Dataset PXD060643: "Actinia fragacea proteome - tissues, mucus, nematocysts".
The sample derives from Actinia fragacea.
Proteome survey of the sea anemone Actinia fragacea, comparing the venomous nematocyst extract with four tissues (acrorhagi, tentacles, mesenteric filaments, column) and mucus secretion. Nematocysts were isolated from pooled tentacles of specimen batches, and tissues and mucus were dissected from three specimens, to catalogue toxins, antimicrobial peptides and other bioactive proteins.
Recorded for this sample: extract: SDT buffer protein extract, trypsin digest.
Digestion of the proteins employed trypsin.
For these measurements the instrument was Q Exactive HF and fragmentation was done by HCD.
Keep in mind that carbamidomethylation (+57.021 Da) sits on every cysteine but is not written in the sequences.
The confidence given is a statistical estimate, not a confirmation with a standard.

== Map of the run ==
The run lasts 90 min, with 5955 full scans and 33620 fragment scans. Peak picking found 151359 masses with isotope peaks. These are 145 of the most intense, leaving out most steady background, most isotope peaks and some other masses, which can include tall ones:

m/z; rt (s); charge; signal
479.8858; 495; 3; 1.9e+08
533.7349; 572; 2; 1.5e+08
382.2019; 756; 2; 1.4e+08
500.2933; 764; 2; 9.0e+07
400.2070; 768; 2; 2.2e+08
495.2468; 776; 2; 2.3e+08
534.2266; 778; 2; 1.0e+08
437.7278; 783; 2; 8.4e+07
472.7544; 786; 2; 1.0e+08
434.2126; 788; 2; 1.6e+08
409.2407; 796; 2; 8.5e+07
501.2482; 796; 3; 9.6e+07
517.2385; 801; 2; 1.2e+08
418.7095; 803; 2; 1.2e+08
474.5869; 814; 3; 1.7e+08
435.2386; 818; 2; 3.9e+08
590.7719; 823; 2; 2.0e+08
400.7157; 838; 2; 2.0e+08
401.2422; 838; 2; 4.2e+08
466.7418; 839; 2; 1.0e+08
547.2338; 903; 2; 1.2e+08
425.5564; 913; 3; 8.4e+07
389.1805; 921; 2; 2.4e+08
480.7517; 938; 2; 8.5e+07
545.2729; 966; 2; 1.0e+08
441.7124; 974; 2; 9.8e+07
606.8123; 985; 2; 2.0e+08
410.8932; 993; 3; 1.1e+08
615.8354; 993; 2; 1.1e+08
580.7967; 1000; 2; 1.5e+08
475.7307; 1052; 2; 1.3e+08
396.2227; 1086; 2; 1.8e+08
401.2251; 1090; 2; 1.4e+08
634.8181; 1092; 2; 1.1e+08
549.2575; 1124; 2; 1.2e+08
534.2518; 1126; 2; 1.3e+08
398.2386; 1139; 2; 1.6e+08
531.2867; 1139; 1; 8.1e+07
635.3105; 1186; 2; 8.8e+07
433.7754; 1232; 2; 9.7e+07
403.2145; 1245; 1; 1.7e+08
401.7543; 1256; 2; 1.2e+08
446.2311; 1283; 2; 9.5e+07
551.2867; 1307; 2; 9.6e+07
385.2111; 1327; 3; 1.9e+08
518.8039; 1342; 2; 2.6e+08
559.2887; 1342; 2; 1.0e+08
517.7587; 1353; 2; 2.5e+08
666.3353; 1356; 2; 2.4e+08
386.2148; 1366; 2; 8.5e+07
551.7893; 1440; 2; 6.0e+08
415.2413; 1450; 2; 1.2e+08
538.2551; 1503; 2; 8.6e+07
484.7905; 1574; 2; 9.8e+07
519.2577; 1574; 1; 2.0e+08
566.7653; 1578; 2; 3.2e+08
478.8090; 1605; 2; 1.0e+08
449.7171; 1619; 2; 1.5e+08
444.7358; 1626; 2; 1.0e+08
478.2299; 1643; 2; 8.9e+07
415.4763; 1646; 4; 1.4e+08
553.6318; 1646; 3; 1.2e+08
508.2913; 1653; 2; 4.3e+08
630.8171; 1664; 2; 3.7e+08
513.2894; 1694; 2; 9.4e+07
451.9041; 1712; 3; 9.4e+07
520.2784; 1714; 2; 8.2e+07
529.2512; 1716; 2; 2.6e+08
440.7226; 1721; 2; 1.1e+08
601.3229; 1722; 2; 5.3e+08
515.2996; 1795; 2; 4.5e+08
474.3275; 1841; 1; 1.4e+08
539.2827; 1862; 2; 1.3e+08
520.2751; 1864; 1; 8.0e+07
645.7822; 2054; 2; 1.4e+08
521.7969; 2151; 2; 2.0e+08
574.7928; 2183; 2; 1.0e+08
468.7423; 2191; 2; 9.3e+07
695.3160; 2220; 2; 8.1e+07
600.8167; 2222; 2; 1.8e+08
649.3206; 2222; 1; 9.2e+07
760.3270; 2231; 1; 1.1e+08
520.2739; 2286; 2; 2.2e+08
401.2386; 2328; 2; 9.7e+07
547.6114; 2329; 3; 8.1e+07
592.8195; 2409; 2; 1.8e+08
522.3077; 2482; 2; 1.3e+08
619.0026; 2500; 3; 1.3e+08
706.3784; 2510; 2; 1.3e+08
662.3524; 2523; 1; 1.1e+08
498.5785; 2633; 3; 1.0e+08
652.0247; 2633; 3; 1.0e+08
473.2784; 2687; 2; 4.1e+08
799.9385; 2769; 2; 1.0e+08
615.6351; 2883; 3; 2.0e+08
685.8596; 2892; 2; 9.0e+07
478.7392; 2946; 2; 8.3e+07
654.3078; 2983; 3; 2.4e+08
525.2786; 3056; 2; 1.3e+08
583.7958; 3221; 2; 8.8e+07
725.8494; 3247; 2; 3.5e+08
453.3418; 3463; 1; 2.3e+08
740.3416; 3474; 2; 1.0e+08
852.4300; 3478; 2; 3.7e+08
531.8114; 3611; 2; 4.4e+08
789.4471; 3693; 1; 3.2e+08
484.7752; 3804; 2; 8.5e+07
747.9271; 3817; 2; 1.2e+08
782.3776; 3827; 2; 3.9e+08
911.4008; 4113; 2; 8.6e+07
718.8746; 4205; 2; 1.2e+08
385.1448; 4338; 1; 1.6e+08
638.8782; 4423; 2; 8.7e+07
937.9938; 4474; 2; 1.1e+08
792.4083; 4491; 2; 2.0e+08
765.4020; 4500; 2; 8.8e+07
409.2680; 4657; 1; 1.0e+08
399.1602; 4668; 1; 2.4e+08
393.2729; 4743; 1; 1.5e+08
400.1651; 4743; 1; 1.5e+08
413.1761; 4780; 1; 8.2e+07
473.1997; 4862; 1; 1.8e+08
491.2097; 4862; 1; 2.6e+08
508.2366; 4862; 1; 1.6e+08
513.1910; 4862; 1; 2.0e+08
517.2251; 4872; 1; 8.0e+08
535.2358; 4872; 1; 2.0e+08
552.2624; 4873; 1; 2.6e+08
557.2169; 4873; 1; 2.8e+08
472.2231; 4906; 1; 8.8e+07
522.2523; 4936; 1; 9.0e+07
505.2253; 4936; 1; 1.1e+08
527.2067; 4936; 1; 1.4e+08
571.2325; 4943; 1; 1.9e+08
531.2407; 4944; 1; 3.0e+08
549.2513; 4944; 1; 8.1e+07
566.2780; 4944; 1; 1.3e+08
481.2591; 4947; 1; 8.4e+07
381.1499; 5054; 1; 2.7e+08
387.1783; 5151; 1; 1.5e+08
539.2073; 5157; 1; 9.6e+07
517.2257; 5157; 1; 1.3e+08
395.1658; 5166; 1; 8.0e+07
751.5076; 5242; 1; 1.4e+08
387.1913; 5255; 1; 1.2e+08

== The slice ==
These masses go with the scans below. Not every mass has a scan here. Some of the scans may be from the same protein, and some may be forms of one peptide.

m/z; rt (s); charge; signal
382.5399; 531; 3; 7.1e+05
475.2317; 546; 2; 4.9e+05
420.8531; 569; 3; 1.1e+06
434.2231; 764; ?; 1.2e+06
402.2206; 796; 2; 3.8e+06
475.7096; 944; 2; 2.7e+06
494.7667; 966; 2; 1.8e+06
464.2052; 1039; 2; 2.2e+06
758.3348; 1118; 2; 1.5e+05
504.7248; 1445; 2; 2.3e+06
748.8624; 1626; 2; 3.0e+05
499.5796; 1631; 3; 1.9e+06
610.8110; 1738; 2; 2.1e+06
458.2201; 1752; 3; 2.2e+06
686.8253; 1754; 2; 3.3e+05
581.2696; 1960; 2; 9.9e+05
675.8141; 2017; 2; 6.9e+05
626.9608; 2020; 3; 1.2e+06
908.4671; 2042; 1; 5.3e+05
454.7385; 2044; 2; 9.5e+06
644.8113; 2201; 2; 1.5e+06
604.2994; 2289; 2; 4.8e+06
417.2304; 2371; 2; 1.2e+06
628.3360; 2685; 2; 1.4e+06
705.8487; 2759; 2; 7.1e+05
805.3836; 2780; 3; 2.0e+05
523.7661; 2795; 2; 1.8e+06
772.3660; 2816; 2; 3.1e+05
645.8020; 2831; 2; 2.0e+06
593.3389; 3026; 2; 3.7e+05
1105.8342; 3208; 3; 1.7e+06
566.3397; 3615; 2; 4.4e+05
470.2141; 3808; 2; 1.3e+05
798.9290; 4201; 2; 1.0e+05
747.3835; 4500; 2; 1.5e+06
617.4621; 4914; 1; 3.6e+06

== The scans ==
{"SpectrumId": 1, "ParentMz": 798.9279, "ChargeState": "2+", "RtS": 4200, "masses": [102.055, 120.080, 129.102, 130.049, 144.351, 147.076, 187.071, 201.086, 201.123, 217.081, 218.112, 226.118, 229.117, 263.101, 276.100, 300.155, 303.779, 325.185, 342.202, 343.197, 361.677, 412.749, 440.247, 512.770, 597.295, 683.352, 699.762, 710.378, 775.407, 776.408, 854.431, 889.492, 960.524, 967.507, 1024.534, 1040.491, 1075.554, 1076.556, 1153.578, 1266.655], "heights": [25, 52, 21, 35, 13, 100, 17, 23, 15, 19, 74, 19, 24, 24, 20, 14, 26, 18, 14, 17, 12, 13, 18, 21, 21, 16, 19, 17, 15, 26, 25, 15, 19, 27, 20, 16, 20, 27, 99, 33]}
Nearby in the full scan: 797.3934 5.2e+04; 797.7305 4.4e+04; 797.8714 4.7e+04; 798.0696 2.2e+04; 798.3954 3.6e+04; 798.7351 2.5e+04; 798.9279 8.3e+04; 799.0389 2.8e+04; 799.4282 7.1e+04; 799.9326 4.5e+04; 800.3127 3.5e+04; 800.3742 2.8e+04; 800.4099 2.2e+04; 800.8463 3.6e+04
Peak identities: {"y1": 147.076, "y2": 218.112, "b3": 325.185, "b7": 710.378, "b9": 854.431, "b10": 967.507, "b11": 1024.534, "b12": 1153.578, "b13": 1266.655, "y1-NH3": 130.049, "y2-NH3": 201.086, "GE internal": 187.071, "IGE internal": 300.155, "PNNTAV internal": 597.295, "imm(E)": 102.055}
Best hit: IPNNTAVSGIGEILAQ
Match confidence: almost certain, 99%
Source protein: Glutathione synthetase (LOC116300109, A0A6P8IDZ1, Actinia tenebrosa)

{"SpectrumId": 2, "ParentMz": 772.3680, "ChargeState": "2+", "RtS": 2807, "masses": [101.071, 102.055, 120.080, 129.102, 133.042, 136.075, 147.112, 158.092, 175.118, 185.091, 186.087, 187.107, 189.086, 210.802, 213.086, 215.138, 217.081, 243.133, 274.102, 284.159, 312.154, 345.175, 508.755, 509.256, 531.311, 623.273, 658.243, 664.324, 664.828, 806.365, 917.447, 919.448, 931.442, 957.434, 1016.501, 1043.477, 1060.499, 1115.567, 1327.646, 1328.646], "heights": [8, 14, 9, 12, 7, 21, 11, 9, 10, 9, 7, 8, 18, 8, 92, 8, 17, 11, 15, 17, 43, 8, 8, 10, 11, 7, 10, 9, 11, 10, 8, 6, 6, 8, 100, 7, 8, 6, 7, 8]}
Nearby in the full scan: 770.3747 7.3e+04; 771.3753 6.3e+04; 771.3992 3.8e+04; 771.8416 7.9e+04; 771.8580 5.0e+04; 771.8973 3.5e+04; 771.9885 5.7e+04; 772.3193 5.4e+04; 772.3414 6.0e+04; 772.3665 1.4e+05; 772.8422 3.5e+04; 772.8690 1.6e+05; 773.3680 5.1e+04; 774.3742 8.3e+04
Peak identities: {"y1": 147.112, "y5": 531.311, "y7": 806.365, "y8": 919.448, "y9": 1016.501, "y9++": 508.755, "y10": 1115.567, "y12": 1327.646, "y12++": 664.324, "b2": 217.081, "y1-H2O": 129.102, "a2": 189.086, "PDV internal": 312.154, "PLCDGD internal": 658.243, "imm(E)": 102.055, "imm(C(cam))": 133.042, "y9++ isotope": 509.256, "y12++ isotope": 664.828, "y12 isotope": 1328.646}
Best hit: SEPDVPLCDGDLVK
Match confidence: almost certain, 99%
Source protein: Proliferation-associated protein 2G4-like (LOC116288113, A0A6P8HDR9, Actinia tenebrosa)

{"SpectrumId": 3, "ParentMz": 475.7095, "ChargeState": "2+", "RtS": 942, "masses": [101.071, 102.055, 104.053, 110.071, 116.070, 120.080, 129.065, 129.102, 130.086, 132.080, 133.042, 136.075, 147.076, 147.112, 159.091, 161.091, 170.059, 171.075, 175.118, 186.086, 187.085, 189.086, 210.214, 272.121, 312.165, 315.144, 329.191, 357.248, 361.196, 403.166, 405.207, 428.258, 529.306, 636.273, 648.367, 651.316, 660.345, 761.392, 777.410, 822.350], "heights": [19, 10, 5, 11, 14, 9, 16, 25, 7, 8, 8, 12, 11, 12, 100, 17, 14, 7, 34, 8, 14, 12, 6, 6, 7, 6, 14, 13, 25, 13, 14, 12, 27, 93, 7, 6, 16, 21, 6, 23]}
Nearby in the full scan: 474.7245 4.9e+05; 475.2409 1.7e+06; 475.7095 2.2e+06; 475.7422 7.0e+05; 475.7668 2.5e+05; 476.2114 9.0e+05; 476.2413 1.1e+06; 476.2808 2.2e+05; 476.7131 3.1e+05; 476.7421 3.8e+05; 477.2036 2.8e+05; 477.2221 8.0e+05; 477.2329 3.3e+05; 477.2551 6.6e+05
Peak identities: {"y1": 175.118, "y3": 405.207, "y5": 636.273, "y6": 822.350, "b2": 129.065, "b3": 315.144, "y6-NH3++": 403.166, "a2": 101.071, "imm(E)": 102.055, "imm(C(cam))": 133.042, "imm(W)": 159.091}
Best hit: GAWCATER
Match confidence: highly likely, 90%
Source protein: Metalloendopeptidase (LOC116303691, A0A6P8IRY5, Actinia tenebrosa)

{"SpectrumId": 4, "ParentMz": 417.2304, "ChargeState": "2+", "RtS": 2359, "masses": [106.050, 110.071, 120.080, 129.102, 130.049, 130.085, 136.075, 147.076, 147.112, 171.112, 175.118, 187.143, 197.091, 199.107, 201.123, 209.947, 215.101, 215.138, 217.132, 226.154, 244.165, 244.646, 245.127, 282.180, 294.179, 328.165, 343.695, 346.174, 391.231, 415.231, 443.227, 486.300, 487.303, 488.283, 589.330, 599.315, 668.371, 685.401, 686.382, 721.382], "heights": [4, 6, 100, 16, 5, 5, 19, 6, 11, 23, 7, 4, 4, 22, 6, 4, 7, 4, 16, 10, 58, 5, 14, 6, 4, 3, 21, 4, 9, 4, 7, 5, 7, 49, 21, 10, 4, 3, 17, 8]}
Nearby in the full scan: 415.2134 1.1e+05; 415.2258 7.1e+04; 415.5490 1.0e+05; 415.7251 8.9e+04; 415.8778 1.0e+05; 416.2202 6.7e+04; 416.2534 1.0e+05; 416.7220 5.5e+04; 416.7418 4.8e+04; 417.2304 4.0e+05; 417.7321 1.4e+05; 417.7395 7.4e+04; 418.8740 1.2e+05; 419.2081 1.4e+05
Peak identities: {"y1": 147.112, "y2": 244.165, "y3": 391.231, "y4": 488.283, "y4++": 244.646, "y5": 589.330, "y6": 686.382, "y6++": 343.695, "b2": 245.127, "b3": 346.174, "b4": 443.227, "y1-H2O": 129.102, "y1-NH3": 130.085, "y2-H2O": 226.154, "y6-H2O": 668.371, "b3-H2O": 328.165, "a2": 217.132, "a4": 415.231, "PT-CO internal": 171.112, "PT internal": 199.107, "imm(F)": 120.080}
Best hit: FPTPFPK
Match confidence: almost certain, 99%
Source protein: Glutathione synthetase (LOC116300109, A0A6P8IDZ1, Actinia tenebrosa)

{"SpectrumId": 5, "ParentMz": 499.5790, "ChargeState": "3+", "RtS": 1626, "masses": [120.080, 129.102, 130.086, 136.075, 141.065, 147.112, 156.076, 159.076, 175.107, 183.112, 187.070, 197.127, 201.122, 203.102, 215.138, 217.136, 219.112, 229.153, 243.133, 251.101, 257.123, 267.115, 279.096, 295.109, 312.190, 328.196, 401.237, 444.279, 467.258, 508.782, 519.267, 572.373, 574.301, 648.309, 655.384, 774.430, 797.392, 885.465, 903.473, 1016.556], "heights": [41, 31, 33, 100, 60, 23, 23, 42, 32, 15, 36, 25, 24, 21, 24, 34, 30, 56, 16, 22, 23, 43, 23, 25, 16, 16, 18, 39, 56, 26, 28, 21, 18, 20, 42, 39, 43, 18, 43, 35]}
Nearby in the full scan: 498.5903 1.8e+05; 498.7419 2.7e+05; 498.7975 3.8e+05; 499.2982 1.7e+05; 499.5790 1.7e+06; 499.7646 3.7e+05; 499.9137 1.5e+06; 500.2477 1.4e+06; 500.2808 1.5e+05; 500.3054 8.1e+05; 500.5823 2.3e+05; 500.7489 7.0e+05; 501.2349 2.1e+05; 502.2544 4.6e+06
Peak identities: {"y1": 147.112, "y4": 444.279, "y5": 572.373, "y7": 774.430, "y8": 903.473, "y9": 1016.556, "y9++": 508.782, "y10++": 574.301, "b2": 187.070, "y1-H2O": 129.102, "y1-NH3": 130.086, "y2-NH3": 229.153, "y8-H2O": 885.465, "a2": 159.076, "TV-H2O internal": 183.112, "TV internal": 201.122, "LE-CO internal": 215.138, "LE internal": 243.133, "DY-CO internal": 251.101, "YM-CO internal": 267.115, "DY internal": 279.096, "YM internal": 295.109, "imm(Y)": 136.075}
Best hit: ADYMLESDKPTVK
Match confidence: almost certain, 99%
Source protein: Glutathione synthetase (LOC116300109, A0A6P8IDZ1, Actinia tenebrosa)

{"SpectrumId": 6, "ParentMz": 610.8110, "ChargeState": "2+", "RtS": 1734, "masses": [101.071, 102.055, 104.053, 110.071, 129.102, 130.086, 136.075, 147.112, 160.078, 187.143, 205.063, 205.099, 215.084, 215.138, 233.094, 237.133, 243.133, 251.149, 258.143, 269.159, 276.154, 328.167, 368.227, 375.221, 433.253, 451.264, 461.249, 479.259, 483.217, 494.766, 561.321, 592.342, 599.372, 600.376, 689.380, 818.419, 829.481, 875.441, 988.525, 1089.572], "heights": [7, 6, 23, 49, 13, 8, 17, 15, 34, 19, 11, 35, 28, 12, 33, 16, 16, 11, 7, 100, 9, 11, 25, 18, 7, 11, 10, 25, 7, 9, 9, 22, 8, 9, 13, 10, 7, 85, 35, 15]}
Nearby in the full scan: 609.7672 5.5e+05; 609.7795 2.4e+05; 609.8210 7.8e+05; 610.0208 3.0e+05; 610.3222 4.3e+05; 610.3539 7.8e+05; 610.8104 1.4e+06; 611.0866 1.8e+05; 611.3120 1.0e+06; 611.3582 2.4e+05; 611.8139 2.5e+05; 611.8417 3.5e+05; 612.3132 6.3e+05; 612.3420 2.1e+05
Peak identities: {"y1": 147.112, "y2": 276.154, "y3": 375.221, "y5": 561.321, "y6": 689.380, "y7": 818.419, "y8": 875.441, "y9": 988.525, "y9++": 494.766, "y10": 1089.572, "b2": 233.094, "y1-H2O": 129.102, "y1-NH3": 130.086, "y2-H2O": 258.143, "b2-H2O": 215.084, "b3-H2O": 328.167, "a2": 205.099, "TI-CO internal": 187.143, "TI internal": 215.138, "imm(Q)": 101.071, "imm(E)": 102.055, "imm(M)": 104.053}
Best hit: MTIGEQSVVEK
Match confidence: almost certain, 99%
Source protein: Uncharacterized protein LOC116303314 (LOC116303314, A0A6P8IP87, Actinia tenebrosa)

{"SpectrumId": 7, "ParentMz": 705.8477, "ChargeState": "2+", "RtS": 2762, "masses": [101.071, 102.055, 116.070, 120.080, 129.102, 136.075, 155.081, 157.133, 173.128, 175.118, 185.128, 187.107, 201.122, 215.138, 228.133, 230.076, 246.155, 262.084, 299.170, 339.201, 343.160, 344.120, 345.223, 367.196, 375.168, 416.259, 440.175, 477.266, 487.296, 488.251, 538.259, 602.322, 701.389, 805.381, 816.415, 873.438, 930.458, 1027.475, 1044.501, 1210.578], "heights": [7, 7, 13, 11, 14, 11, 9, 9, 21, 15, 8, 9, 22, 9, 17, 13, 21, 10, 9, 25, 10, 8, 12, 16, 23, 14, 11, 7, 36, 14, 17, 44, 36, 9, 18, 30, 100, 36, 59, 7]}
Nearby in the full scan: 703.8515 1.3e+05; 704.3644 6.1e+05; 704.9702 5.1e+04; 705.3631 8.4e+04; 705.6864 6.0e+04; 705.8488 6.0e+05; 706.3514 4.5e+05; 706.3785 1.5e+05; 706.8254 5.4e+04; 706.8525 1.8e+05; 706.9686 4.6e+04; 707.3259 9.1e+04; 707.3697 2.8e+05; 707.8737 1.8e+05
Peak identities: {"y1": 175.118, "y2": 246.155, "y3": 345.223, "y4": 416.259, "y5": 487.296, "y6": 602.322, "y7": 701.389, "y8": 816.415, "y9": 873.438, "y10": 930.458, "y11": 1044.501, "b4": 367.196, "b6": 538.259, "y11-NH3": 1027.475, "a2": 155.081, "a4": 339.201, "AL-CO internal": 157.133, "AL internal": 185.128, "LN internal": 228.133, "GGD internal": 230.076, "ALN internal": 299.170, "NGGD internal": 344.120, "imm(Q)": 101.071}
Best hit: (pyro)-QAALNGGDVDAAVAR
Match confidence: almost certain, 99%
Source protein: Metalloendopeptidase (LOC116301401, A0A6P8IHZ4, Actinia tenebrosa)

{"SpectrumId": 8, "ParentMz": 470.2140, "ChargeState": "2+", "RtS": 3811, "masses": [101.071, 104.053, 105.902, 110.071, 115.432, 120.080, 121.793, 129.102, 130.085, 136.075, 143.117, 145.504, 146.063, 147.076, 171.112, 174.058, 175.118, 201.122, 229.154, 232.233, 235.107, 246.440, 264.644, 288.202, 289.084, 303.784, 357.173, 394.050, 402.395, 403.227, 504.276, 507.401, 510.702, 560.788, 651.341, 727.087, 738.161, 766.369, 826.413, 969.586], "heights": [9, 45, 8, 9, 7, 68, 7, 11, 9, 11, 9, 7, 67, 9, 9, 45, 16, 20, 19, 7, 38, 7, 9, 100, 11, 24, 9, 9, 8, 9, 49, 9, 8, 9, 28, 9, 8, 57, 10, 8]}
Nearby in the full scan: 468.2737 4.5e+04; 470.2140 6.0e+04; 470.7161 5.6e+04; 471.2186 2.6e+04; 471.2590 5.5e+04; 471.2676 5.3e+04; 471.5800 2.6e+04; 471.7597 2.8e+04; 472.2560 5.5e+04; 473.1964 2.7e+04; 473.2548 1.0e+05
Peak identities: {"y1": 175.118, "y2": 288.202, "y3": 403.227, "y4": 504.276, "y5": 651.341, "y6": 766.369, "b1": 174.058, "b2": 289.084, "a1": 146.063, "imm(M)": 104.053, "imm(F)": 120.080}
Best hit: (ac)-MDFTDIR
Match confidence: almost certain, 99%
Source protein: Cleavage and polyadenylation specificity factor subunit CG7185-like isoform X1 (LOC116295457, A0A6P8HUZ3, Actinia tenebrosa)

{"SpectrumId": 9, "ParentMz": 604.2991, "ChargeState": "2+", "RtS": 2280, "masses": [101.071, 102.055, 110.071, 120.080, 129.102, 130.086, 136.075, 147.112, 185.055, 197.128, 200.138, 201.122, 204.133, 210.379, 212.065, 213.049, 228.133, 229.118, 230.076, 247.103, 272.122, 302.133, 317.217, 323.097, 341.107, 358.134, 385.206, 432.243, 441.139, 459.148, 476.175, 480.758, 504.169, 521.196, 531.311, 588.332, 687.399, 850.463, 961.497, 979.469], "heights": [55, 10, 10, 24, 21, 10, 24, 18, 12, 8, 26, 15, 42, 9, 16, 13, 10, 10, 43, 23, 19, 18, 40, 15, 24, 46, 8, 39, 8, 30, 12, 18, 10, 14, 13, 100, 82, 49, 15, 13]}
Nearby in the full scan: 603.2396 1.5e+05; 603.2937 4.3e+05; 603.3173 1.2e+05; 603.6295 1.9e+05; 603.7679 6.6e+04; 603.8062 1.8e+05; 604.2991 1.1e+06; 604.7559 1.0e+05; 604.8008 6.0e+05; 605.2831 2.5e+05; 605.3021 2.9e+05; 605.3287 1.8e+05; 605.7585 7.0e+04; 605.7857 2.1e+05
Peak identities: {"y1": 147.112, "y2": 204.133, "y3": 317.217, "y4": 432.243, "y5": 531.311, "y6": 588.332, "y7": 687.399, "y8": 850.463, "b2": 230.076, "b3": 358.134, "b4": 521.196, "y1-H2O": 129.102, "y1-NH3": 130.086, "y9-NH3": 961.497, "y9-H2O++": 480.758, "b2-H2O": 212.065, "b2-NH3": 213.049, "b3-NH3": 341.107, "b4-NH3": 504.169, "DL-CO internal": 201.122, "DL internal": 229.118, "GVD internal": 272.122, "GVDL internal": 385.206, "imm(Q)": 101.071, "imm(Y)": 136.075}
Best hit: DNQYVGVDLGK
Match confidence: almost certain, 99%
Source protein: Metalloendopeptidase (LOC116303691, A0A6P8IRY5, Actinia tenebrosa)

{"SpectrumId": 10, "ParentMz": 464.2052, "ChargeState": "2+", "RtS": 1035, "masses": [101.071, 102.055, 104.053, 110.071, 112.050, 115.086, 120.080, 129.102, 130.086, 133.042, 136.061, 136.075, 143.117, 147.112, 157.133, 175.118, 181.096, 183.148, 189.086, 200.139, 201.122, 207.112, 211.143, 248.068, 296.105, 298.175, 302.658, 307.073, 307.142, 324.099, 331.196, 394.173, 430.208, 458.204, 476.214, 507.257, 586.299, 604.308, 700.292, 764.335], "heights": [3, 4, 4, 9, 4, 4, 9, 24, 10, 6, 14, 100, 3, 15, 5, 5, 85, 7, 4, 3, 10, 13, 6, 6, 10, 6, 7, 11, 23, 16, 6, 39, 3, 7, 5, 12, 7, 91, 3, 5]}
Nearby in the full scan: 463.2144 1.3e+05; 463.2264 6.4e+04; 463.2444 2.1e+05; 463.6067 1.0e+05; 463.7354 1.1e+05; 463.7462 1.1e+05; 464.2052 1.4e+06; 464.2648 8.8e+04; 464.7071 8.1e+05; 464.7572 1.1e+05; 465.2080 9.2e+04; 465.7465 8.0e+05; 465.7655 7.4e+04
Peak identities: {"y1": 147.112, "y2": 307.142, "y3": 394.173, "y4": 507.257, "y5": 604.308, "y5++": 302.658, "y6": 764.335, "b2": 324.099, "y1-H2O": 129.102, "y1-NH3": 130.086, "y5-H2O": 586.299, "a2": 296.105, "PL-CO internal": 183.148, "LS internal": 201.122, "PL internal": 211.143, "SC internal": 248.068, "PLS internal": 298.175, "CPLS internal": 458.204, "imm(C(cam))": 133.042, "imm(Y)": 136.075}
Best hit: YCPLSCK
Match confidence: almost certain, 99%
Source protein: Metalloendopeptidase (LOC116303691, A0A6P8IRY5, Actinia tenebrosa)

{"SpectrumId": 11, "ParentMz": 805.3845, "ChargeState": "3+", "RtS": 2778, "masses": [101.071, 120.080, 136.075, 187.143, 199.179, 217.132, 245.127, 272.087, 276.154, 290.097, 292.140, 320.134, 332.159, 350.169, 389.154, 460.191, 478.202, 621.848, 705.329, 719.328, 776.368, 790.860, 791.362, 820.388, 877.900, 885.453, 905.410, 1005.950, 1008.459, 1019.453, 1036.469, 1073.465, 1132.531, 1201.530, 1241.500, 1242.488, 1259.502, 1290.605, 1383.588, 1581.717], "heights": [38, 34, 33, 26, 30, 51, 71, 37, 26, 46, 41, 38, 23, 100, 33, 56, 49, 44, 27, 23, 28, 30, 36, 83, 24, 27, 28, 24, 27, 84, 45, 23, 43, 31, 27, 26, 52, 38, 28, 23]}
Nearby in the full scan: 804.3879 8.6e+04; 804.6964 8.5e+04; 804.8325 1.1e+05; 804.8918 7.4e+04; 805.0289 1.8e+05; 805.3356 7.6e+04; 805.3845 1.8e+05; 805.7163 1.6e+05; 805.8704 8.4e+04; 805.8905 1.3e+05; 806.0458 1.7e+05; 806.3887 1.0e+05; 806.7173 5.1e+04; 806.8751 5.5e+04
Peak identities: {"y2": 276.154, "y9": 1073.465, "y10": 1201.530, "y14++": 820.388, "y15++": 877.900, "y18++": 1036.469, "a2": 187.143, "imm(Q)": 101.071, "imm(Y)": 136.075}
Best hit: ITQGPYDPDLIQSEHSIEDEK
Match confidence: highly likely, 90%
Source protein: Proliferation-associated protein 2G4-like (LOC116288113, A0A6P8HDR9, Actinia tenebrosa)

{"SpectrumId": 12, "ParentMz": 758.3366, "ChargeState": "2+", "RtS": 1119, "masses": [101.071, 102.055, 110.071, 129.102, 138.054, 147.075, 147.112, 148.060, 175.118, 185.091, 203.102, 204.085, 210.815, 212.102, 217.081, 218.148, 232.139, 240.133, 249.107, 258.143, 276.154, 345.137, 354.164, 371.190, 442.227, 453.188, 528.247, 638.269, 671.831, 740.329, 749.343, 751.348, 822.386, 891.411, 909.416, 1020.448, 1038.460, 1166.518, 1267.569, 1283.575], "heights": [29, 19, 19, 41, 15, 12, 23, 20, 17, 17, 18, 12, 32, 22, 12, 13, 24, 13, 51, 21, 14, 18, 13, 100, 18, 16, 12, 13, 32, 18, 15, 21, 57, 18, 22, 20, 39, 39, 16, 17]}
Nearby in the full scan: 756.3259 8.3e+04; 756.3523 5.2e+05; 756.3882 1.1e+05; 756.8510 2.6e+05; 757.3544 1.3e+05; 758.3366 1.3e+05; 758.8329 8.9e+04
Peak identities: {"y1": 148.060, "y2": 249.107, "b4": 453.188, "b6": 638.269, "b7": 751.348, "b8": 822.386, "b9": 909.416, "b10": 1038.460, "b11": 1166.518, "b12": 1267.569, "b9-H2O": 891.411, "b10-H2O": 1020.448, "SEQ internal": 345.137, "imm(Q)": 101.071, "imm(E)": 102.055, "imm(H)": 110.071}
Best hit: MPSHGQLASEQTTE
Match confidence: almost certain, 99%
Source protein: Nuclear transcription factor Y subunit (LOC116308998, A0A6P8JGJ8, Actinia tenebrosa)

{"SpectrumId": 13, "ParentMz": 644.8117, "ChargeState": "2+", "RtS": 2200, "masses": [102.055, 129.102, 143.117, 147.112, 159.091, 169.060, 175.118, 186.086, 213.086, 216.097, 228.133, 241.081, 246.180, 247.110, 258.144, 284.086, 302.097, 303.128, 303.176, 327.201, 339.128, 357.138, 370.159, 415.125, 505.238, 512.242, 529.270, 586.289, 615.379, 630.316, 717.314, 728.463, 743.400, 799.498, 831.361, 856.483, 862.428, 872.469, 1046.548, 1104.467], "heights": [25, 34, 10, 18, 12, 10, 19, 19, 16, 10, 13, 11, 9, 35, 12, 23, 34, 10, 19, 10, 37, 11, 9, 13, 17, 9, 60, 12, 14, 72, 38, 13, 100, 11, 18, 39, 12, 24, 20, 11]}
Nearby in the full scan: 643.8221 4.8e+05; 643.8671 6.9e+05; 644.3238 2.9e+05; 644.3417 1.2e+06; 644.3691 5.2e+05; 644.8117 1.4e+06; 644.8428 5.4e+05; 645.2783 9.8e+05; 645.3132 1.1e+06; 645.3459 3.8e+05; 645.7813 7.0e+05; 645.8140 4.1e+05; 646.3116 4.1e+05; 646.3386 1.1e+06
Peak identities: {"y1": 175.118, "y2": 303.176, "y4": 529.270, "y5": 630.316, "y6": 743.400, "y7": 856.483, "b3": 302.097, "y4-NH3": 512.242, "b2-H2O": 169.060, "b3-H2O": 284.086, "b4-H2O": 415.125, "a1": 102.055}
Best hit: EGDMLLTPEQR
Match confidence: almost certain, 99%
Source protein: Metalloendopeptidase (LOC116301401, A0A6P8IHZ4, Actinia tenebrosa)

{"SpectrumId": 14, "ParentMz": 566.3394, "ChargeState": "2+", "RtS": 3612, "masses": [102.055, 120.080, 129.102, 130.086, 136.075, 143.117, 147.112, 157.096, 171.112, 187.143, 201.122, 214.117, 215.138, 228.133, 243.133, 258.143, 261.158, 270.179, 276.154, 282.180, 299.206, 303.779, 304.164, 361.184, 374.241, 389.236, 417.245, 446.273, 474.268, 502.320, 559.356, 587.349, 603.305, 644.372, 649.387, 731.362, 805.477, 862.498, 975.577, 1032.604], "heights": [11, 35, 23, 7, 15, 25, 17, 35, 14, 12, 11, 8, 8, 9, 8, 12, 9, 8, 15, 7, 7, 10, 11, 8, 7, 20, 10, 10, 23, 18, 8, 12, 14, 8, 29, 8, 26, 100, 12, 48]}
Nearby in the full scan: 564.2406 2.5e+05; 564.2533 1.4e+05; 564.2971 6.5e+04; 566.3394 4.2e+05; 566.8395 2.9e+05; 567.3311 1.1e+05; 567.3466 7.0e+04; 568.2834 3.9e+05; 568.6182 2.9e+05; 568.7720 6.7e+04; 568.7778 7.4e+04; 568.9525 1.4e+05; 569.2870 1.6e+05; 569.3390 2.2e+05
Peak identities: {"y1": 147.112, "y2": 276.154, "y3": 389.236, "y4": 502.320, "y5": 649.387, "y7": 805.477, "y8": 862.498, "y9": 975.577, "y10": 1032.604, "b2": 157.096, "b3": 270.179, "y1-NH3": 130.086, "y2-H2O": 258.143, "a2": 129.102, "GL-CO internal": 143.117, "GL internal": 171.112, "GGV internal": 214.117, "IE-CO internal": 215.138, "GLG internal": 228.133, "IE internal": 243.133, "FL internal": 261.158, "GVF internal": 304.164, "GGVF internal": 361.184, "FLI internal": 374.241, "GVFL internal": 417.245, "imm(E)": 102.055, "imm(F)": 120.080}
Best hit: VGLGGVFLIEK
Match confidence: almost certain, 99%
Source protein: Ester hydrolase C11orf54 homolog (LOC116287052, A0A6P8H9Y2, Actinia tenebrosa)

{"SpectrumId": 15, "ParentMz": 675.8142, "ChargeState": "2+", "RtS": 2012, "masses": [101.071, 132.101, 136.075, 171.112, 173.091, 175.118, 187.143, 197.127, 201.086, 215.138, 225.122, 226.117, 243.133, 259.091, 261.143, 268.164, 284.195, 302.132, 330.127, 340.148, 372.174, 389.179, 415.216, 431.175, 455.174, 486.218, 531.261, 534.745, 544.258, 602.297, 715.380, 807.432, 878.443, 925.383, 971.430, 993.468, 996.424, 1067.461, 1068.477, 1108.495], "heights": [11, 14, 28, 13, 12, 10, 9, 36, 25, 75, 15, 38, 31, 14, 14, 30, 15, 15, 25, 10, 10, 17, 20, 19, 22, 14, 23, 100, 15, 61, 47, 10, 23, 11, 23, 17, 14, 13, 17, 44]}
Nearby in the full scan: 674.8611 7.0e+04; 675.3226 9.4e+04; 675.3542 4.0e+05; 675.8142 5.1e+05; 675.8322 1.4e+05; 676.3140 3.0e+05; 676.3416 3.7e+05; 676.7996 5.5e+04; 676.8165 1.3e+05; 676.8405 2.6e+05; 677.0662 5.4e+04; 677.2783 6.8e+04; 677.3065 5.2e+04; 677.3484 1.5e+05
Peak identities: {"y1": 175.118, "y4": 531.261, "y5": 602.297, "y6": 715.380, "y7": 878.443, "y8": 993.468, "y9": 1108.495, "b2": 243.133, "b2-H2O": 225.122, "b3-H2O": 340.148, "b4-H2O": 455.174, "a2": 215.138, "imm(Q)": 101.071, "imm(Y)": 136.075}
Best hit: EIDDYLANNQR
Match confidence: almost certain, 99%
Source protein: Metalloendopeptidase (LOC116301401, A0A6P8IHZ4, Actinia tenebrosa)

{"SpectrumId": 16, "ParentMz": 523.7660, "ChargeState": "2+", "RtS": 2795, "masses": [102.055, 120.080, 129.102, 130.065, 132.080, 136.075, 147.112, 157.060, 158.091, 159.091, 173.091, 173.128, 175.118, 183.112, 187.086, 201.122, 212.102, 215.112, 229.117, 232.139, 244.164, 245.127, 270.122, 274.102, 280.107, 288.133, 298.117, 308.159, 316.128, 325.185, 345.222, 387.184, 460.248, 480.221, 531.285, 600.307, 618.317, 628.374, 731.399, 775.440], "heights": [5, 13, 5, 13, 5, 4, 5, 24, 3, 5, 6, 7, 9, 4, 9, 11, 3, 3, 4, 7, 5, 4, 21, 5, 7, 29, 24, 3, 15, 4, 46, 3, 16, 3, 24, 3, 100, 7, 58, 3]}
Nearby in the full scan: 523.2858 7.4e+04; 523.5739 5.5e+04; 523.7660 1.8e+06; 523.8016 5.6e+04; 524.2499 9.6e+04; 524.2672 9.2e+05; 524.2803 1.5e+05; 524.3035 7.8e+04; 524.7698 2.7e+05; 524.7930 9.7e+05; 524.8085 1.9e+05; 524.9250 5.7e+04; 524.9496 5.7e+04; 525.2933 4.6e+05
Peak identities: {"y1": 175.118, "y2": 232.139, "y3": 345.222, "y4": 460.248, "y5": 531.285, "y6": 618.317, "y7": 731.399, "b2": 316.128, "y1-NH3": 158.091, "y2-NH3": 215.112, "y6-H2O": 600.307, "b2-H2O": 298.117, "a1": 102.055, "a2": 288.133, "LS-CO internal": 173.128, "LS-H2O internal": 183.112, "LS internal": 201.122, "DL internal": 229.117, "SAD internal": 274.102, "LSAD internal": 387.184, "imm(W)": 159.091}
Best hit: EWLSADLGR
Match confidence: almost certain, 99%
Source protein: Lysosome-associated membrane glycoprotein 5 (LOC116291686, A0A6P8HQ03, Actinia tenebrosa)

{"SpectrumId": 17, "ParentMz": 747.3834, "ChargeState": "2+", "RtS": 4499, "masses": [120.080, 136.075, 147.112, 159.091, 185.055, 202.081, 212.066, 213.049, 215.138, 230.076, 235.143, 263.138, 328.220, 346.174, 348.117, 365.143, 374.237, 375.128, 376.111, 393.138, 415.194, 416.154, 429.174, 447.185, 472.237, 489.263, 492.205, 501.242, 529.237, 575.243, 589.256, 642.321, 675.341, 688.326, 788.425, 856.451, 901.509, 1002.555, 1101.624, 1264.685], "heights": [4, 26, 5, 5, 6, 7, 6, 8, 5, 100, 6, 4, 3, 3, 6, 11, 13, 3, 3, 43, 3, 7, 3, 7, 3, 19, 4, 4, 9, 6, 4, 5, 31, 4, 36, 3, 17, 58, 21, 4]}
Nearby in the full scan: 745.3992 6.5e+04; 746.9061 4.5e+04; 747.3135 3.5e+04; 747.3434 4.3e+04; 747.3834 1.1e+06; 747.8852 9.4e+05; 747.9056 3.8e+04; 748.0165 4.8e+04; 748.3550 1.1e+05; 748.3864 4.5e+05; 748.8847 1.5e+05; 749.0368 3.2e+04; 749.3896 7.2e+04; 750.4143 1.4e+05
Peak identities: {"y1": 147.112, "y3": 374.237, "y4": 489.263, "y5": 675.341, "y6": 788.425, "y7": 901.509, "y8": 1002.555, "y9": 1101.624, "y10": 1264.685, "b2": 230.076, "b3": 393.138, "b4": 492.205, "y4-NH3": 472.237, "b2-H2O": 212.066, "b2-NH3": 213.049, "b3-H2O": 375.128, "b3-NH3": 376.111, "b5-H2O": 575.243, "b6-H2O": 688.326, "a2": 202.081, "a3": 365.143, "TI internal": 215.138, "YV-CO internal": 235.143, "YV internal": 263.138, "TIL internal": 328.220, "LWD internal": 415.194, "WDN internal": 416.154, "LWDN internal": 529.237, "imm(Y)": 136.075, "imm(W)": 159.091}
Best hit: DNYVTILWDNIK
Match confidence: almost certain, 99%
Source protein: Metalloendopeptidase (LOC116301401, A0A6P8IHZ4, Actinia tenebrosa)

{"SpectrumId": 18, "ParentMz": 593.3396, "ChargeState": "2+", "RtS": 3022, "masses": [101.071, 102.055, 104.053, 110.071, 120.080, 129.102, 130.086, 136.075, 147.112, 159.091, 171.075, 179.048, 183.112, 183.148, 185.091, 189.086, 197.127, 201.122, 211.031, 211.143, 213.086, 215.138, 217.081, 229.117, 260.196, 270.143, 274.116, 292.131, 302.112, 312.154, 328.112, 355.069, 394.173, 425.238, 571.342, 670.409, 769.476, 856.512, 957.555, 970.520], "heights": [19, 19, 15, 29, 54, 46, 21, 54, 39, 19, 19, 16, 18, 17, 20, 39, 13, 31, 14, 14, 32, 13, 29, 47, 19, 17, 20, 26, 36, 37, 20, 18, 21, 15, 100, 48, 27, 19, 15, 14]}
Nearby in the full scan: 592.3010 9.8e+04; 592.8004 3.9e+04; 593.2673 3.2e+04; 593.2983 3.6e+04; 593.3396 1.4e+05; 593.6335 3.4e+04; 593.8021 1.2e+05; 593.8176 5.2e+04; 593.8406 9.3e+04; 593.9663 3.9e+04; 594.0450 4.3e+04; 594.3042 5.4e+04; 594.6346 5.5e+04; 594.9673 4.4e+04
Peak identities: {"y1": 147.112, "y2": 260.196, "y5": 571.342, "y6": 670.409, "y7": 769.476, "y8": 856.512, "y9": 957.555, "b2": 229.117, "y1-H2O": 129.102, "y1-NH3": 130.086, "b3-H2O": 312.154, "a2": 201.122, "PDVI internal": 425.238}
Best hit: LDTSVVPDVIK
Match confidence: almost certain, 99%
Source protein: Intraflagellar transport protein 52 homolog (LOC116289361, A0A6P8H6U5, Actinia tenebrosa)

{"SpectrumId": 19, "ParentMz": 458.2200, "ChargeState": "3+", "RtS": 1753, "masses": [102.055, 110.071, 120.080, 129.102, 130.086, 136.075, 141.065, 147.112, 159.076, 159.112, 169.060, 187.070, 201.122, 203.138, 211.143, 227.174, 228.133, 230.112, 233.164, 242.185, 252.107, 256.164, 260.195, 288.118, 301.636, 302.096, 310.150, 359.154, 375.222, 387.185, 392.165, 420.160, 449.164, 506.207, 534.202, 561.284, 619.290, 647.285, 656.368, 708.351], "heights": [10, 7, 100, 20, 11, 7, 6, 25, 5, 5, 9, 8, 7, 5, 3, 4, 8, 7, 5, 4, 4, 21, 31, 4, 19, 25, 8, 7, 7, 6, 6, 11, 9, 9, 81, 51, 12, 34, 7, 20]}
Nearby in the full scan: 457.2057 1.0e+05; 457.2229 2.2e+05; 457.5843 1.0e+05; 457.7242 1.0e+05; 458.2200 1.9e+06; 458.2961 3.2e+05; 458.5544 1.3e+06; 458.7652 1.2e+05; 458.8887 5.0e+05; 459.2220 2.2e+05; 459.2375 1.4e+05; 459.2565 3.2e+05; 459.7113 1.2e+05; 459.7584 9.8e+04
Peak identities: {"y1": 147.112, "y2": 260.195, "y3": 375.222, "y5": 561.284, "y6": 708.351, "b2": 187.070, "y1-H2O": 129.102, "y1-NH3": 130.086, "y2-H2O": 242.185, "b2-H2O": 169.060, "b5-H2O": 420.160, "b6-H2O": 534.202, "b7-H2O": 647.285, "a1": 102.055, "a2": 159.076, "NI internal": 228.133, "HN internal": 252.107, "GED internal": 302.096, "FGED internal": 449.164, "imm(H)": 110.071, "imm(F)": 120.080}
Best hit: EGGGHNIFGEDIK
Match confidence: almost certain, 99%
Source protein: Glutathione synthetase (LOC116300109, A0A6P8IDZ1, Actinia tenebrosa)

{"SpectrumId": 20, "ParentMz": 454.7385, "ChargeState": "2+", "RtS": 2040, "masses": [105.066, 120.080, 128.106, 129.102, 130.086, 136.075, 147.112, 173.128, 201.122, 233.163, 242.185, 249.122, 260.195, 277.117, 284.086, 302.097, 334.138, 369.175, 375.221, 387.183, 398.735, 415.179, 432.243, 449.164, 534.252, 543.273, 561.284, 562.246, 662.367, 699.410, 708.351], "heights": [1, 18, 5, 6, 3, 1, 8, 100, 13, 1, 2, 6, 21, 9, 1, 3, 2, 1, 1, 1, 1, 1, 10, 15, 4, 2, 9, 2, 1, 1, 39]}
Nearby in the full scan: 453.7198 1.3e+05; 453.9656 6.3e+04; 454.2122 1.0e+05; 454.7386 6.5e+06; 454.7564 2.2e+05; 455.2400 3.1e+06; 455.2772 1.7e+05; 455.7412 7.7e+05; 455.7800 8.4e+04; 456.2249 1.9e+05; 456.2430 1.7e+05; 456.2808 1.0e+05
Peak identities: {"y1": 147.112, "y2": 260.195, "y3": 375.221, "y4": 432.243, "y5": 561.284, "y6": 708.351, "b2": 201.122, "b5": 534.252, "y1-H2O": 129.102, "y1-NH3": 130.086, "y2-H2O": 242.185, "y5-H2O": 543.273, "a2": 173.128, "FE-CO internal": 249.122, "FE internal": 277.117, "EGD-H2O internal": 284.086, "EGD internal": 302.097, "FEG internal": 334.138, "EGDI internal": 415.179, "FEGD internal": 449.164, "imm(F)": 120.080}
Best hit: SIFEGDIK
Match confidence: almost certain, 99%
Source protein: Metalloendopeptidase (LOC116303691, A0A6P8IRY5, Actinia tenebrosa)

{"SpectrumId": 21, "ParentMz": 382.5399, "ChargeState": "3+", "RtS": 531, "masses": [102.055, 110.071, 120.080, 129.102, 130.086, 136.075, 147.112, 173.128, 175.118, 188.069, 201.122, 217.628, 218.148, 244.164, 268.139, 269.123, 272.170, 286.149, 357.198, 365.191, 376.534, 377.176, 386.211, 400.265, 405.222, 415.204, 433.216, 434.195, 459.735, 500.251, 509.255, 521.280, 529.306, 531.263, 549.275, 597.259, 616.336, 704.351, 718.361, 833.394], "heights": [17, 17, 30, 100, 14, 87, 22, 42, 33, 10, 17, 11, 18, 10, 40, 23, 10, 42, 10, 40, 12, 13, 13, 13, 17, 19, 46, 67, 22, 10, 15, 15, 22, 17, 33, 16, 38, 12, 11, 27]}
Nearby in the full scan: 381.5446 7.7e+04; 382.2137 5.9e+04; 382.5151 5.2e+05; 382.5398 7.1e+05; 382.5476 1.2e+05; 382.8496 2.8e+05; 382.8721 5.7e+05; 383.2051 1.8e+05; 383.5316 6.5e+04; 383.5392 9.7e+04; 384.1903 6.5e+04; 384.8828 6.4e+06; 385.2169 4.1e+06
Peak identities: {"y1": 147.112, "y2": 244.164, "y3": 400.265, "y4": 529.306, "y5": 616.336, "y6++": 357.198, "b2": 286.149, "b3": 433.216, "b8++": 500.251, "y1-H2O": 129.102, "y1-NH3": 130.086, "b2-H2O": 268.139, "b2-NH3": 269.123, "b3-H2O": 415.204, "a1": 102.055, "a3": 405.222, "precursor-H2O+++": 376.534, "imm(F)": 120.080}
Best hit: ERFPSERPK
Match confidence: almost certain, 99%
Source protein: Cleavage and polyadenylation specificity factor subunit CG7185-like isoform X1 (LOC116295457, A0A6P8HUZ3, Actinia tenebrosa)

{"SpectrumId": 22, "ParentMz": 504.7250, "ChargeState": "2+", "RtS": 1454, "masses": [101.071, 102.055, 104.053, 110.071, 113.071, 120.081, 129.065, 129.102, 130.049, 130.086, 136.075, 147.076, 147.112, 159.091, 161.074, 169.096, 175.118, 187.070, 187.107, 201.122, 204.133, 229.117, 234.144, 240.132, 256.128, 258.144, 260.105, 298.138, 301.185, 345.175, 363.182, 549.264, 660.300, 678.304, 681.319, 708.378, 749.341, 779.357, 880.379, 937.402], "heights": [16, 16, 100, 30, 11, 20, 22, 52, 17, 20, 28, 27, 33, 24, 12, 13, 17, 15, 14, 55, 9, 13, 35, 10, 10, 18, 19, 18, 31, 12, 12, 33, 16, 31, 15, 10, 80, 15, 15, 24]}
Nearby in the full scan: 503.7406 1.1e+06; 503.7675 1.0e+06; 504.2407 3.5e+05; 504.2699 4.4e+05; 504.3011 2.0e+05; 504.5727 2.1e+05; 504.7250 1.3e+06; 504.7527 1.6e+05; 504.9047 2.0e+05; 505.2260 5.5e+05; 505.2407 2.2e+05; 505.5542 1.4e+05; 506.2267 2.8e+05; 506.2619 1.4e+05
Peak identities: {"y1": 147.112, "y2": 234.144, "y3": 363.182, "y4": 549.264, "y5": 678.304, "y6": 749.341, "y7": 880.379, "y8": 937.402, "b2": 129.065, "b3": 260.105, "y1-H2O": 129.102, "y1-NH3": 130.086, "y3-H2O": 345.175, "y5-H2O": 660.300, "a2": 101.071, "imm(E)": 102.055, "imm(M)": 104.053, "imm(W)": 159.091}
Best hit: AGMAEWESK
Match confidence: almost certain, 99%
Source protein: Metalloendopeptidase (LOC116303691, A0A6P8IRY5, Actinia tenebrosa)

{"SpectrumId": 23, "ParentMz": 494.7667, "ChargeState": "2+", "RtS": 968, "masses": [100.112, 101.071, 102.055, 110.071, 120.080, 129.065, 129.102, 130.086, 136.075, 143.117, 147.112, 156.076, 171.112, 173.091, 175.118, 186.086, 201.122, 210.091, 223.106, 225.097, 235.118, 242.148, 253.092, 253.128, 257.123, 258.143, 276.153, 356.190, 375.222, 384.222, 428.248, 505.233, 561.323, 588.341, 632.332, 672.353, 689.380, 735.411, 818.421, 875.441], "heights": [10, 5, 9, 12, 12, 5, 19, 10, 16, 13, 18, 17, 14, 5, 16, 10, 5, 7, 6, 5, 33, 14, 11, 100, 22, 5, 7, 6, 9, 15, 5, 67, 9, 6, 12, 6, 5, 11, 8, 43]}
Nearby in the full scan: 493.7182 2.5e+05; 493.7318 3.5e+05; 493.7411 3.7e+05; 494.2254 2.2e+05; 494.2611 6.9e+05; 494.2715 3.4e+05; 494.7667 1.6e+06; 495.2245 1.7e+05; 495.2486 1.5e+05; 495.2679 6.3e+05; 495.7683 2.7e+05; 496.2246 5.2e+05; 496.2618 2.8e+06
Against scan 6, this peptide measures about 232.09 Da lighter. Recurring here: that scan's y1, y2, y3, y5, y6, y7 and y8.
Peak identities: {"y1": 147.112, "y2": 276.153, "y3": 375.222, "y5": 561.323, "y6": 689.380, "y7": 818.421, "y8": 875.441, "b2": 171.112, "y1-H2O": 129.102, "y1-NH3": 130.086, "y2-H2O": 258.143, "y6-NH3": 672.353, "a2": 143.117, "imm(Q)": 101.071, "imm(E)": 102.055}
Best hit: IGEQSVVEK
Match confidence: almost certain, 99%
Source protein: Uncharacterized protein LOC116303314 (LOC116303314, A0A6P8IP87, Actinia tenebrosa)

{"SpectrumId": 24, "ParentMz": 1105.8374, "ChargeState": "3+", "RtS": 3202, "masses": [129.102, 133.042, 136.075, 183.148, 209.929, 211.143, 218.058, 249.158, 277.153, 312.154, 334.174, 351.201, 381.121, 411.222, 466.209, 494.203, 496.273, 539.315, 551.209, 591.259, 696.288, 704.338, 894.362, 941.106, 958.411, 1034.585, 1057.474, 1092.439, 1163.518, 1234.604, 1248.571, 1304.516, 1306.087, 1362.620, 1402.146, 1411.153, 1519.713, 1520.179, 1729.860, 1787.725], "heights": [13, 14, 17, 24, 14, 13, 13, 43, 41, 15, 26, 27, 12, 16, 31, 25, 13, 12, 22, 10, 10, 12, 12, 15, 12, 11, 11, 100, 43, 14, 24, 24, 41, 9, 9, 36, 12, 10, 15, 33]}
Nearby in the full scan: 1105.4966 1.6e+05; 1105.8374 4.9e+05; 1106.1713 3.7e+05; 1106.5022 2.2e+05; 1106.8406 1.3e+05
Peak identities: -
Best hit: unidentified

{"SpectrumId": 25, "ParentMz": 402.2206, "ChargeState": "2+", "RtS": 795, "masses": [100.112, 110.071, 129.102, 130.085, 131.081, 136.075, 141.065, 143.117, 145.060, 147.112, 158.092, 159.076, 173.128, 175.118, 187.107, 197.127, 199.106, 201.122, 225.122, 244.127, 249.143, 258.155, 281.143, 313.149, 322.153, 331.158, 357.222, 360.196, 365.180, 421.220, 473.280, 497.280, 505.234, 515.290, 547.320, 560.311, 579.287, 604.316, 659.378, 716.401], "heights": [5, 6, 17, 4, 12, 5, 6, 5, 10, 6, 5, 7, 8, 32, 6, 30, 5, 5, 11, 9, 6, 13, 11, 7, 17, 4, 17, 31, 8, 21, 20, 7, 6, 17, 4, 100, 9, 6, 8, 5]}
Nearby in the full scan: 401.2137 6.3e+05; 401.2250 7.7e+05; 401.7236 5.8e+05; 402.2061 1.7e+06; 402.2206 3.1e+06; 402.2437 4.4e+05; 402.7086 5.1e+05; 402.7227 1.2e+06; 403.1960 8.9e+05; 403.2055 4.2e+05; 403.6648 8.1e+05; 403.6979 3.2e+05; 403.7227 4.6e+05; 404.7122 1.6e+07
Peak identities: {"y1": 175.118, "y3": 360.196, "y4": 473.280, "y5": 560.311, "y6": 659.378, "y7": 716.401, "b2": 145.060, "b3": 244.127, "b4": 331.158, "y1-NH3": 158.092, "b4-H2O": 313.149, "SI-CO internal": 173.128, "VS internal": 187.107, "SI internal": 201.122}
Best hit: SGVSIGQR
Match confidence: almost certain, 99%
Source protein: Metalloendopeptidase (LOC116301401, A0A6P8IHZ4, Actinia tenebrosa)

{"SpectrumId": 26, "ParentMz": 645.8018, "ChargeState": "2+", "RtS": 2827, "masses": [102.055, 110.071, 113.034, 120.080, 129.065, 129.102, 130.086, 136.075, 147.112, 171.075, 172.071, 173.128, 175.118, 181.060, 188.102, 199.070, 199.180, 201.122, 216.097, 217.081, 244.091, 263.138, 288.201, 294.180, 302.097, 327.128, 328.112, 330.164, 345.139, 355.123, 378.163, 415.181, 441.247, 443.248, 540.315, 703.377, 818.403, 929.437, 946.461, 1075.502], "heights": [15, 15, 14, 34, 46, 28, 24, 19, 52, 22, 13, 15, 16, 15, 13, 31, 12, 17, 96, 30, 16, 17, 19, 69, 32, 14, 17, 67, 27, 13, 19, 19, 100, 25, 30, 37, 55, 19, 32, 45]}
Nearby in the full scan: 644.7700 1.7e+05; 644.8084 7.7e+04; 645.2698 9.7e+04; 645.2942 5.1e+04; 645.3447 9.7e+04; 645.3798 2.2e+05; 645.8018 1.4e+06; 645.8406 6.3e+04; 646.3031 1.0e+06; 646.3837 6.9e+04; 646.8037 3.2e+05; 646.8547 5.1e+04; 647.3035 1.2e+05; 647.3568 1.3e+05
Peak identities: {"y1": 147.112, "y2": 294.180, "y3": 441.247, "y4": 540.315, "y5": 703.377, "y6": 818.403, "y7": 946.461, "y8": 1075.502, "b2": 216.097, "b3": 345.139, "y1-H2O": 129.102, "y1-NH3": 130.086, "y7-NH3": 929.437, "b2-NH3": 199.070, "b3-H2O": 327.128, "b3-NH3": 328.112, "a2": 188.102, "NE internal": 244.091, "YV internal": 263.138, "DYV internal": 378.163, "imm(E)": 102.055, "imm(F)": 120.080, "imm(Y)": 136.075}
Best hit: TNEQDYVFFK
Match confidence: almost certain, 99%
Source protein: Metalloendopeptidase (LOC116301401, A0A6P8IHZ4, Actinia tenebrosa)

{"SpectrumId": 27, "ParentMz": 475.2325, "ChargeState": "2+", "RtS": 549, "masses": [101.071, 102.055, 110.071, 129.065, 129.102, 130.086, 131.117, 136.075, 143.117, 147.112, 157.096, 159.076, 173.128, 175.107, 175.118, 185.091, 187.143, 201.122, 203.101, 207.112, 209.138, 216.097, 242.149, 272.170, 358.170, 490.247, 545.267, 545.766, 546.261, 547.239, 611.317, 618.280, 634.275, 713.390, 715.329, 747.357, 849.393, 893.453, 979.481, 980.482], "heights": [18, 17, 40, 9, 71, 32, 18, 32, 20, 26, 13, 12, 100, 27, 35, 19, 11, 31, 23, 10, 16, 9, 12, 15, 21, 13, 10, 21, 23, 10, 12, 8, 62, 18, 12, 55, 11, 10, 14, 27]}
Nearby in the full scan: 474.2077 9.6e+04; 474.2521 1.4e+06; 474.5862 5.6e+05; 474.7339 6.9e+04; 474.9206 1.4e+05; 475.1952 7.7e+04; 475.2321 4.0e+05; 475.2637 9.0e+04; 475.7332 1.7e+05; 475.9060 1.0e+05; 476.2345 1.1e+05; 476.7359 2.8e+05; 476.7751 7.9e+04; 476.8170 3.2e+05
Peak identities: {"y1": 175.118, "y4": 547.239, "y5": 634.275, "y6": 747.357, "b2": 203.101, "b2-H2O": 185.091, "a2": 175.107, "imm(Q)": 101.071, "imm(E)": 102.055}
Best hit: TTLSQEDR
Match confidence: almost certain, 99%
Source protein: Glutathione synthetase (LOC116300109, A0A6P8IDZ1, Actinia tenebrosa)

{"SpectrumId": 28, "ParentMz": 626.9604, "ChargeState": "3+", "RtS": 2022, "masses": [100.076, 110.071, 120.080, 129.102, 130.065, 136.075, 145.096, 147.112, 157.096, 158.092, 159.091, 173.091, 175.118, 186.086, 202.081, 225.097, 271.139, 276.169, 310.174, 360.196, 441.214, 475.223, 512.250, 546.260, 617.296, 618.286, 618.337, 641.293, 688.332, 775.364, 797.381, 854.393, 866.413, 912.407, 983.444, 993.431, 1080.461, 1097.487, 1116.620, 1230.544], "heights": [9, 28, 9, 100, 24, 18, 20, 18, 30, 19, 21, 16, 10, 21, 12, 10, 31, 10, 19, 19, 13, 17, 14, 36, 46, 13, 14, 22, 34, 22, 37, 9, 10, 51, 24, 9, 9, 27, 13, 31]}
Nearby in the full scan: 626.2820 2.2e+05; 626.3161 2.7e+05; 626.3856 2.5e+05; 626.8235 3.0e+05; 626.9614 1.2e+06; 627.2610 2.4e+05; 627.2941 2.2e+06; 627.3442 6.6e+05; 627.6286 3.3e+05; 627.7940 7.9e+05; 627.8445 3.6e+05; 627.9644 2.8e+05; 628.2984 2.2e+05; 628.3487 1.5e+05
Peak identities: {"y1": 175.118, "y3": 360.196, "y4": 475.223, "y5": 546.260, "y6": 617.296, "y7": 688.332, "y8": 775.364, "y12": 1230.544, "b2": 173.091, "y1-NH3": 158.092, "a2": 145.096, "imm(F)": 120.080, "imm(W)": 159.091}
Best hit: ATSNFKPGDWSAAADNAR
Match confidence: almost certain, 99%
Source protein: Metalloendopeptidase (LOC116303691, A0A6P8IRY5, Actinia tenebrosa)

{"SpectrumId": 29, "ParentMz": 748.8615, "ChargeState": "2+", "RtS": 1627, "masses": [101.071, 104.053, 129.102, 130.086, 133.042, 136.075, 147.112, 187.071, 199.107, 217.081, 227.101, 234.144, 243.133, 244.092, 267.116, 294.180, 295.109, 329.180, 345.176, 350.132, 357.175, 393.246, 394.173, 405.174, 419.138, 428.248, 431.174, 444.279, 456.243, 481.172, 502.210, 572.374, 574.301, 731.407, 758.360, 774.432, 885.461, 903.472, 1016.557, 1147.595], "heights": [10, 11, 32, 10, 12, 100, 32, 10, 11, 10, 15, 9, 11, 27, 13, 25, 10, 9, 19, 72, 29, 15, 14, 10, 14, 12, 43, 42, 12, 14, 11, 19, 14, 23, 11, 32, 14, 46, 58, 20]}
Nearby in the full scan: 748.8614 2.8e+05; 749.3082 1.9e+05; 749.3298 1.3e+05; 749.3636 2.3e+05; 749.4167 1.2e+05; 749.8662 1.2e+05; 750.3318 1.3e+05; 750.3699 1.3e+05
Same neutral mass as scan 5, in a different charge state and at about the same time. Shared peaks include that scan's b2, y1, y4, y5, y7, y8, y9 and y10++.
Peak identities: {"y1": 147.112, "y4": 444.279, "y5": 572.374, "y7": 774.432, "y8": 903.472, "y9": 1016.557, "y10": 1147.595, "y10++": 574.301, "b2": 187.071, "b3": 350.132, "b4": 481.172, "y1-H2O": 129.102, "y1-NH3": 130.086, "y8-H2O": 885.461, "PT internal": 199.107, "ES internal": 217.081, "LE internal": 243.133, "YM-CO internal": 267.116, "YM internal": 295.109, "imm(M)": 104.053, "imm(Y)": 136.075}
Best hit: ADYMLESDKPTVK
Match confidence: highly likely, 90%
Source protein: Glutathione synthetase (LOC116300109, A0A6P8IDZ1, Actinia tenebrosa)

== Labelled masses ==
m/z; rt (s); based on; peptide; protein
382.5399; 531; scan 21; ERFPSERPK; Cleavage and polyadenylation specificity factor subunit CG7185-like isoform X1 (A0A6P8HUZ3)
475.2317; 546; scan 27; TTLSQEDR; Glutathione synthetase (A0A6P8IDZ1)
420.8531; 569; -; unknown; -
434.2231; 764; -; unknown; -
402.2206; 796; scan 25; SGVSIGQR; Metalloendopeptidase (A0A6P8IHZ4)
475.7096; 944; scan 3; GAWCATER; Metalloendopeptidase (A0A6P8IRY5)
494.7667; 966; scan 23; IGEQSVVEK; Uncharacterized protein LOC116303314 (A0A6P8IP87)
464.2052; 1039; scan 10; YCPLSCK; Metalloendopeptidase (A0A6P8IRY5)
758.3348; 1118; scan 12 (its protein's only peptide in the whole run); MPSHGQLASEQTTE; Nuclear transcription factor Y subunit (A0A6P8JGJ8) (rests on one peptide)
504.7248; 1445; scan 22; AGMAEWESK; Metalloendopeptidase (A0A6P8IRY5)
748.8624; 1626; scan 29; ADYMLESDKPTVK; Glutathione synthetase (A0A6P8IDZ1)
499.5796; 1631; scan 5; ADYMLESDKPTVK; Glutathione synthetase (A0A6P8IDZ1)
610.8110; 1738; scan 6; MTIGEQSVVEK; Uncharacterized protein LOC116303314 (A0A6P8IP87)
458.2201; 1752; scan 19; EGGGHNIFGEDIK; Glutathione synthetase (A0A6P8IDZ1)
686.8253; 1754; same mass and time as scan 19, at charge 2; EGGGHNIFGEDIK; Glutathione synthetase (A0A6P8IDZ1)
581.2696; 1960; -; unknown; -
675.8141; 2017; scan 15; EIDDYLANNQR; Metalloendopeptidase (A0A6P8IHZ4)
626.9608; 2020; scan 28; ATSNFKPGDWSAAADNAR; Metalloendopeptidase (A0A6P8IRY5)
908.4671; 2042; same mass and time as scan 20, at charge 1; SIFEGDIK; Metalloendopeptidase (A0A6P8IRY5)
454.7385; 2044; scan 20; SIFEGDIK; Metalloendopeptidase (A0A6P8IRY5)
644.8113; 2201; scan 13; EGDMLLTPEQR; Metalloendopeptidase (A0A6P8IHZ4)
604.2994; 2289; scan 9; DNQYVGVDLGK; Metalloendopeptidase (A0A6P8IRY5)
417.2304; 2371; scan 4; FPTPFPK; Glutathione synthetase (A0A6P8IDZ1)
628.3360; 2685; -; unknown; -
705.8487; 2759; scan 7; (pyro)-QAALNGGDVDAAVAR; Metalloendopeptidase (A0A6P8IHZ4)
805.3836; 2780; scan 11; ITQGPYDPDLIQSEHSIEDEK; Proliferation-associated protein 2G4-like (A0A6P8HDR9)
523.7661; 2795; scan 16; EWLSADLGR; Lysosome-associated membrane glycoprotein 5 (A0A6P8HQ03)
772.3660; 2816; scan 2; SEPDVPLCDGDLVK; Proliferation-associated protein 2G4-like (A0A6P8HDR9)
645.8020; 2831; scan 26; TNEQDYVFFK; Metalloendopeptidase (A0A6P8IHZ4)
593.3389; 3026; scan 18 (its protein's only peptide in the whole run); LDTSVVPDVIK; Intraflagellar transport protein 52 homolog (A0A6P8H6U5) (rests on one peptide)
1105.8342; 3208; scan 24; unknown; -
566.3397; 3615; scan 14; VGLGGVFLIEK; Ester hydrolase C11orf54 homolog (A0A6P8H9Y2)
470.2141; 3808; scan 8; (ac)-MDFTDIR; Cleavage and polyadenylation specificity factor subunit CG7185-like isoform X1 (A0A6P8HUZ3)
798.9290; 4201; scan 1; IPNNTAVSGIGEILAQ; Glutathione synthetase (A0A6P8IDZ1)
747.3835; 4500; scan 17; DNYVTILWDNIK; Metalloendopeptidase (A0A6P8IHZ4)
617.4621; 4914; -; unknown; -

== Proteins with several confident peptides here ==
- Scans 1, 4, 5, 19, 27 and 29: 5 peptides of Glutathione synthetase (LOC116300109, A0A6P8IDZ1, Actinia tenebrosa). These scans cover residues 52-58, 125-137, 200-215 and 390-410 of its 493 residues.
- Scans 2 and 11: 2 peptides of Proliferation-associated protein 2G4-like (LOC116288113, A0A6P8HDR9, Actinia tenebrosa). These scans cover residues 135-148 and 373-393 of its 430 residues.
- Scans 3, 9, 10, 20, 22 and 28: 6 peptides of Metalloendopeptidase (LOC116303691, A0A6P8IRY5, Actinia tenebrosa). These scans cover residues 37-44, 100-108, 358-364, 454-471 and 484-502 of its 590 residues.
- Scans 6 and 23: 2 peptides of Uncharacterized protein LOC116303314 (LOC116303314, A0A6P8IP87, Actinia tenebrosa). These scans cover residues 91-101 of its 192 residues.
- Scans 7, 13, 15, 17, 25 and 26: 6 peptides of Metalloendopeptidase (LOC116301401, A0A6P8IHZ4, Actinia tenebrosa). These scans cover residues 35-60, 76-86, 110-119, 169-180 and 228-235 of its 315 residues.
- Scans 8 and 21: 2 peptides of Cleavage and polyadenylation specificity factor subunit CG7185-like isoform X1 (LOC116295457, A0A6P8HUZ3, Actinia tenebrosa). These scans cover residues 1-7 and 255-263 of its 1048 residues.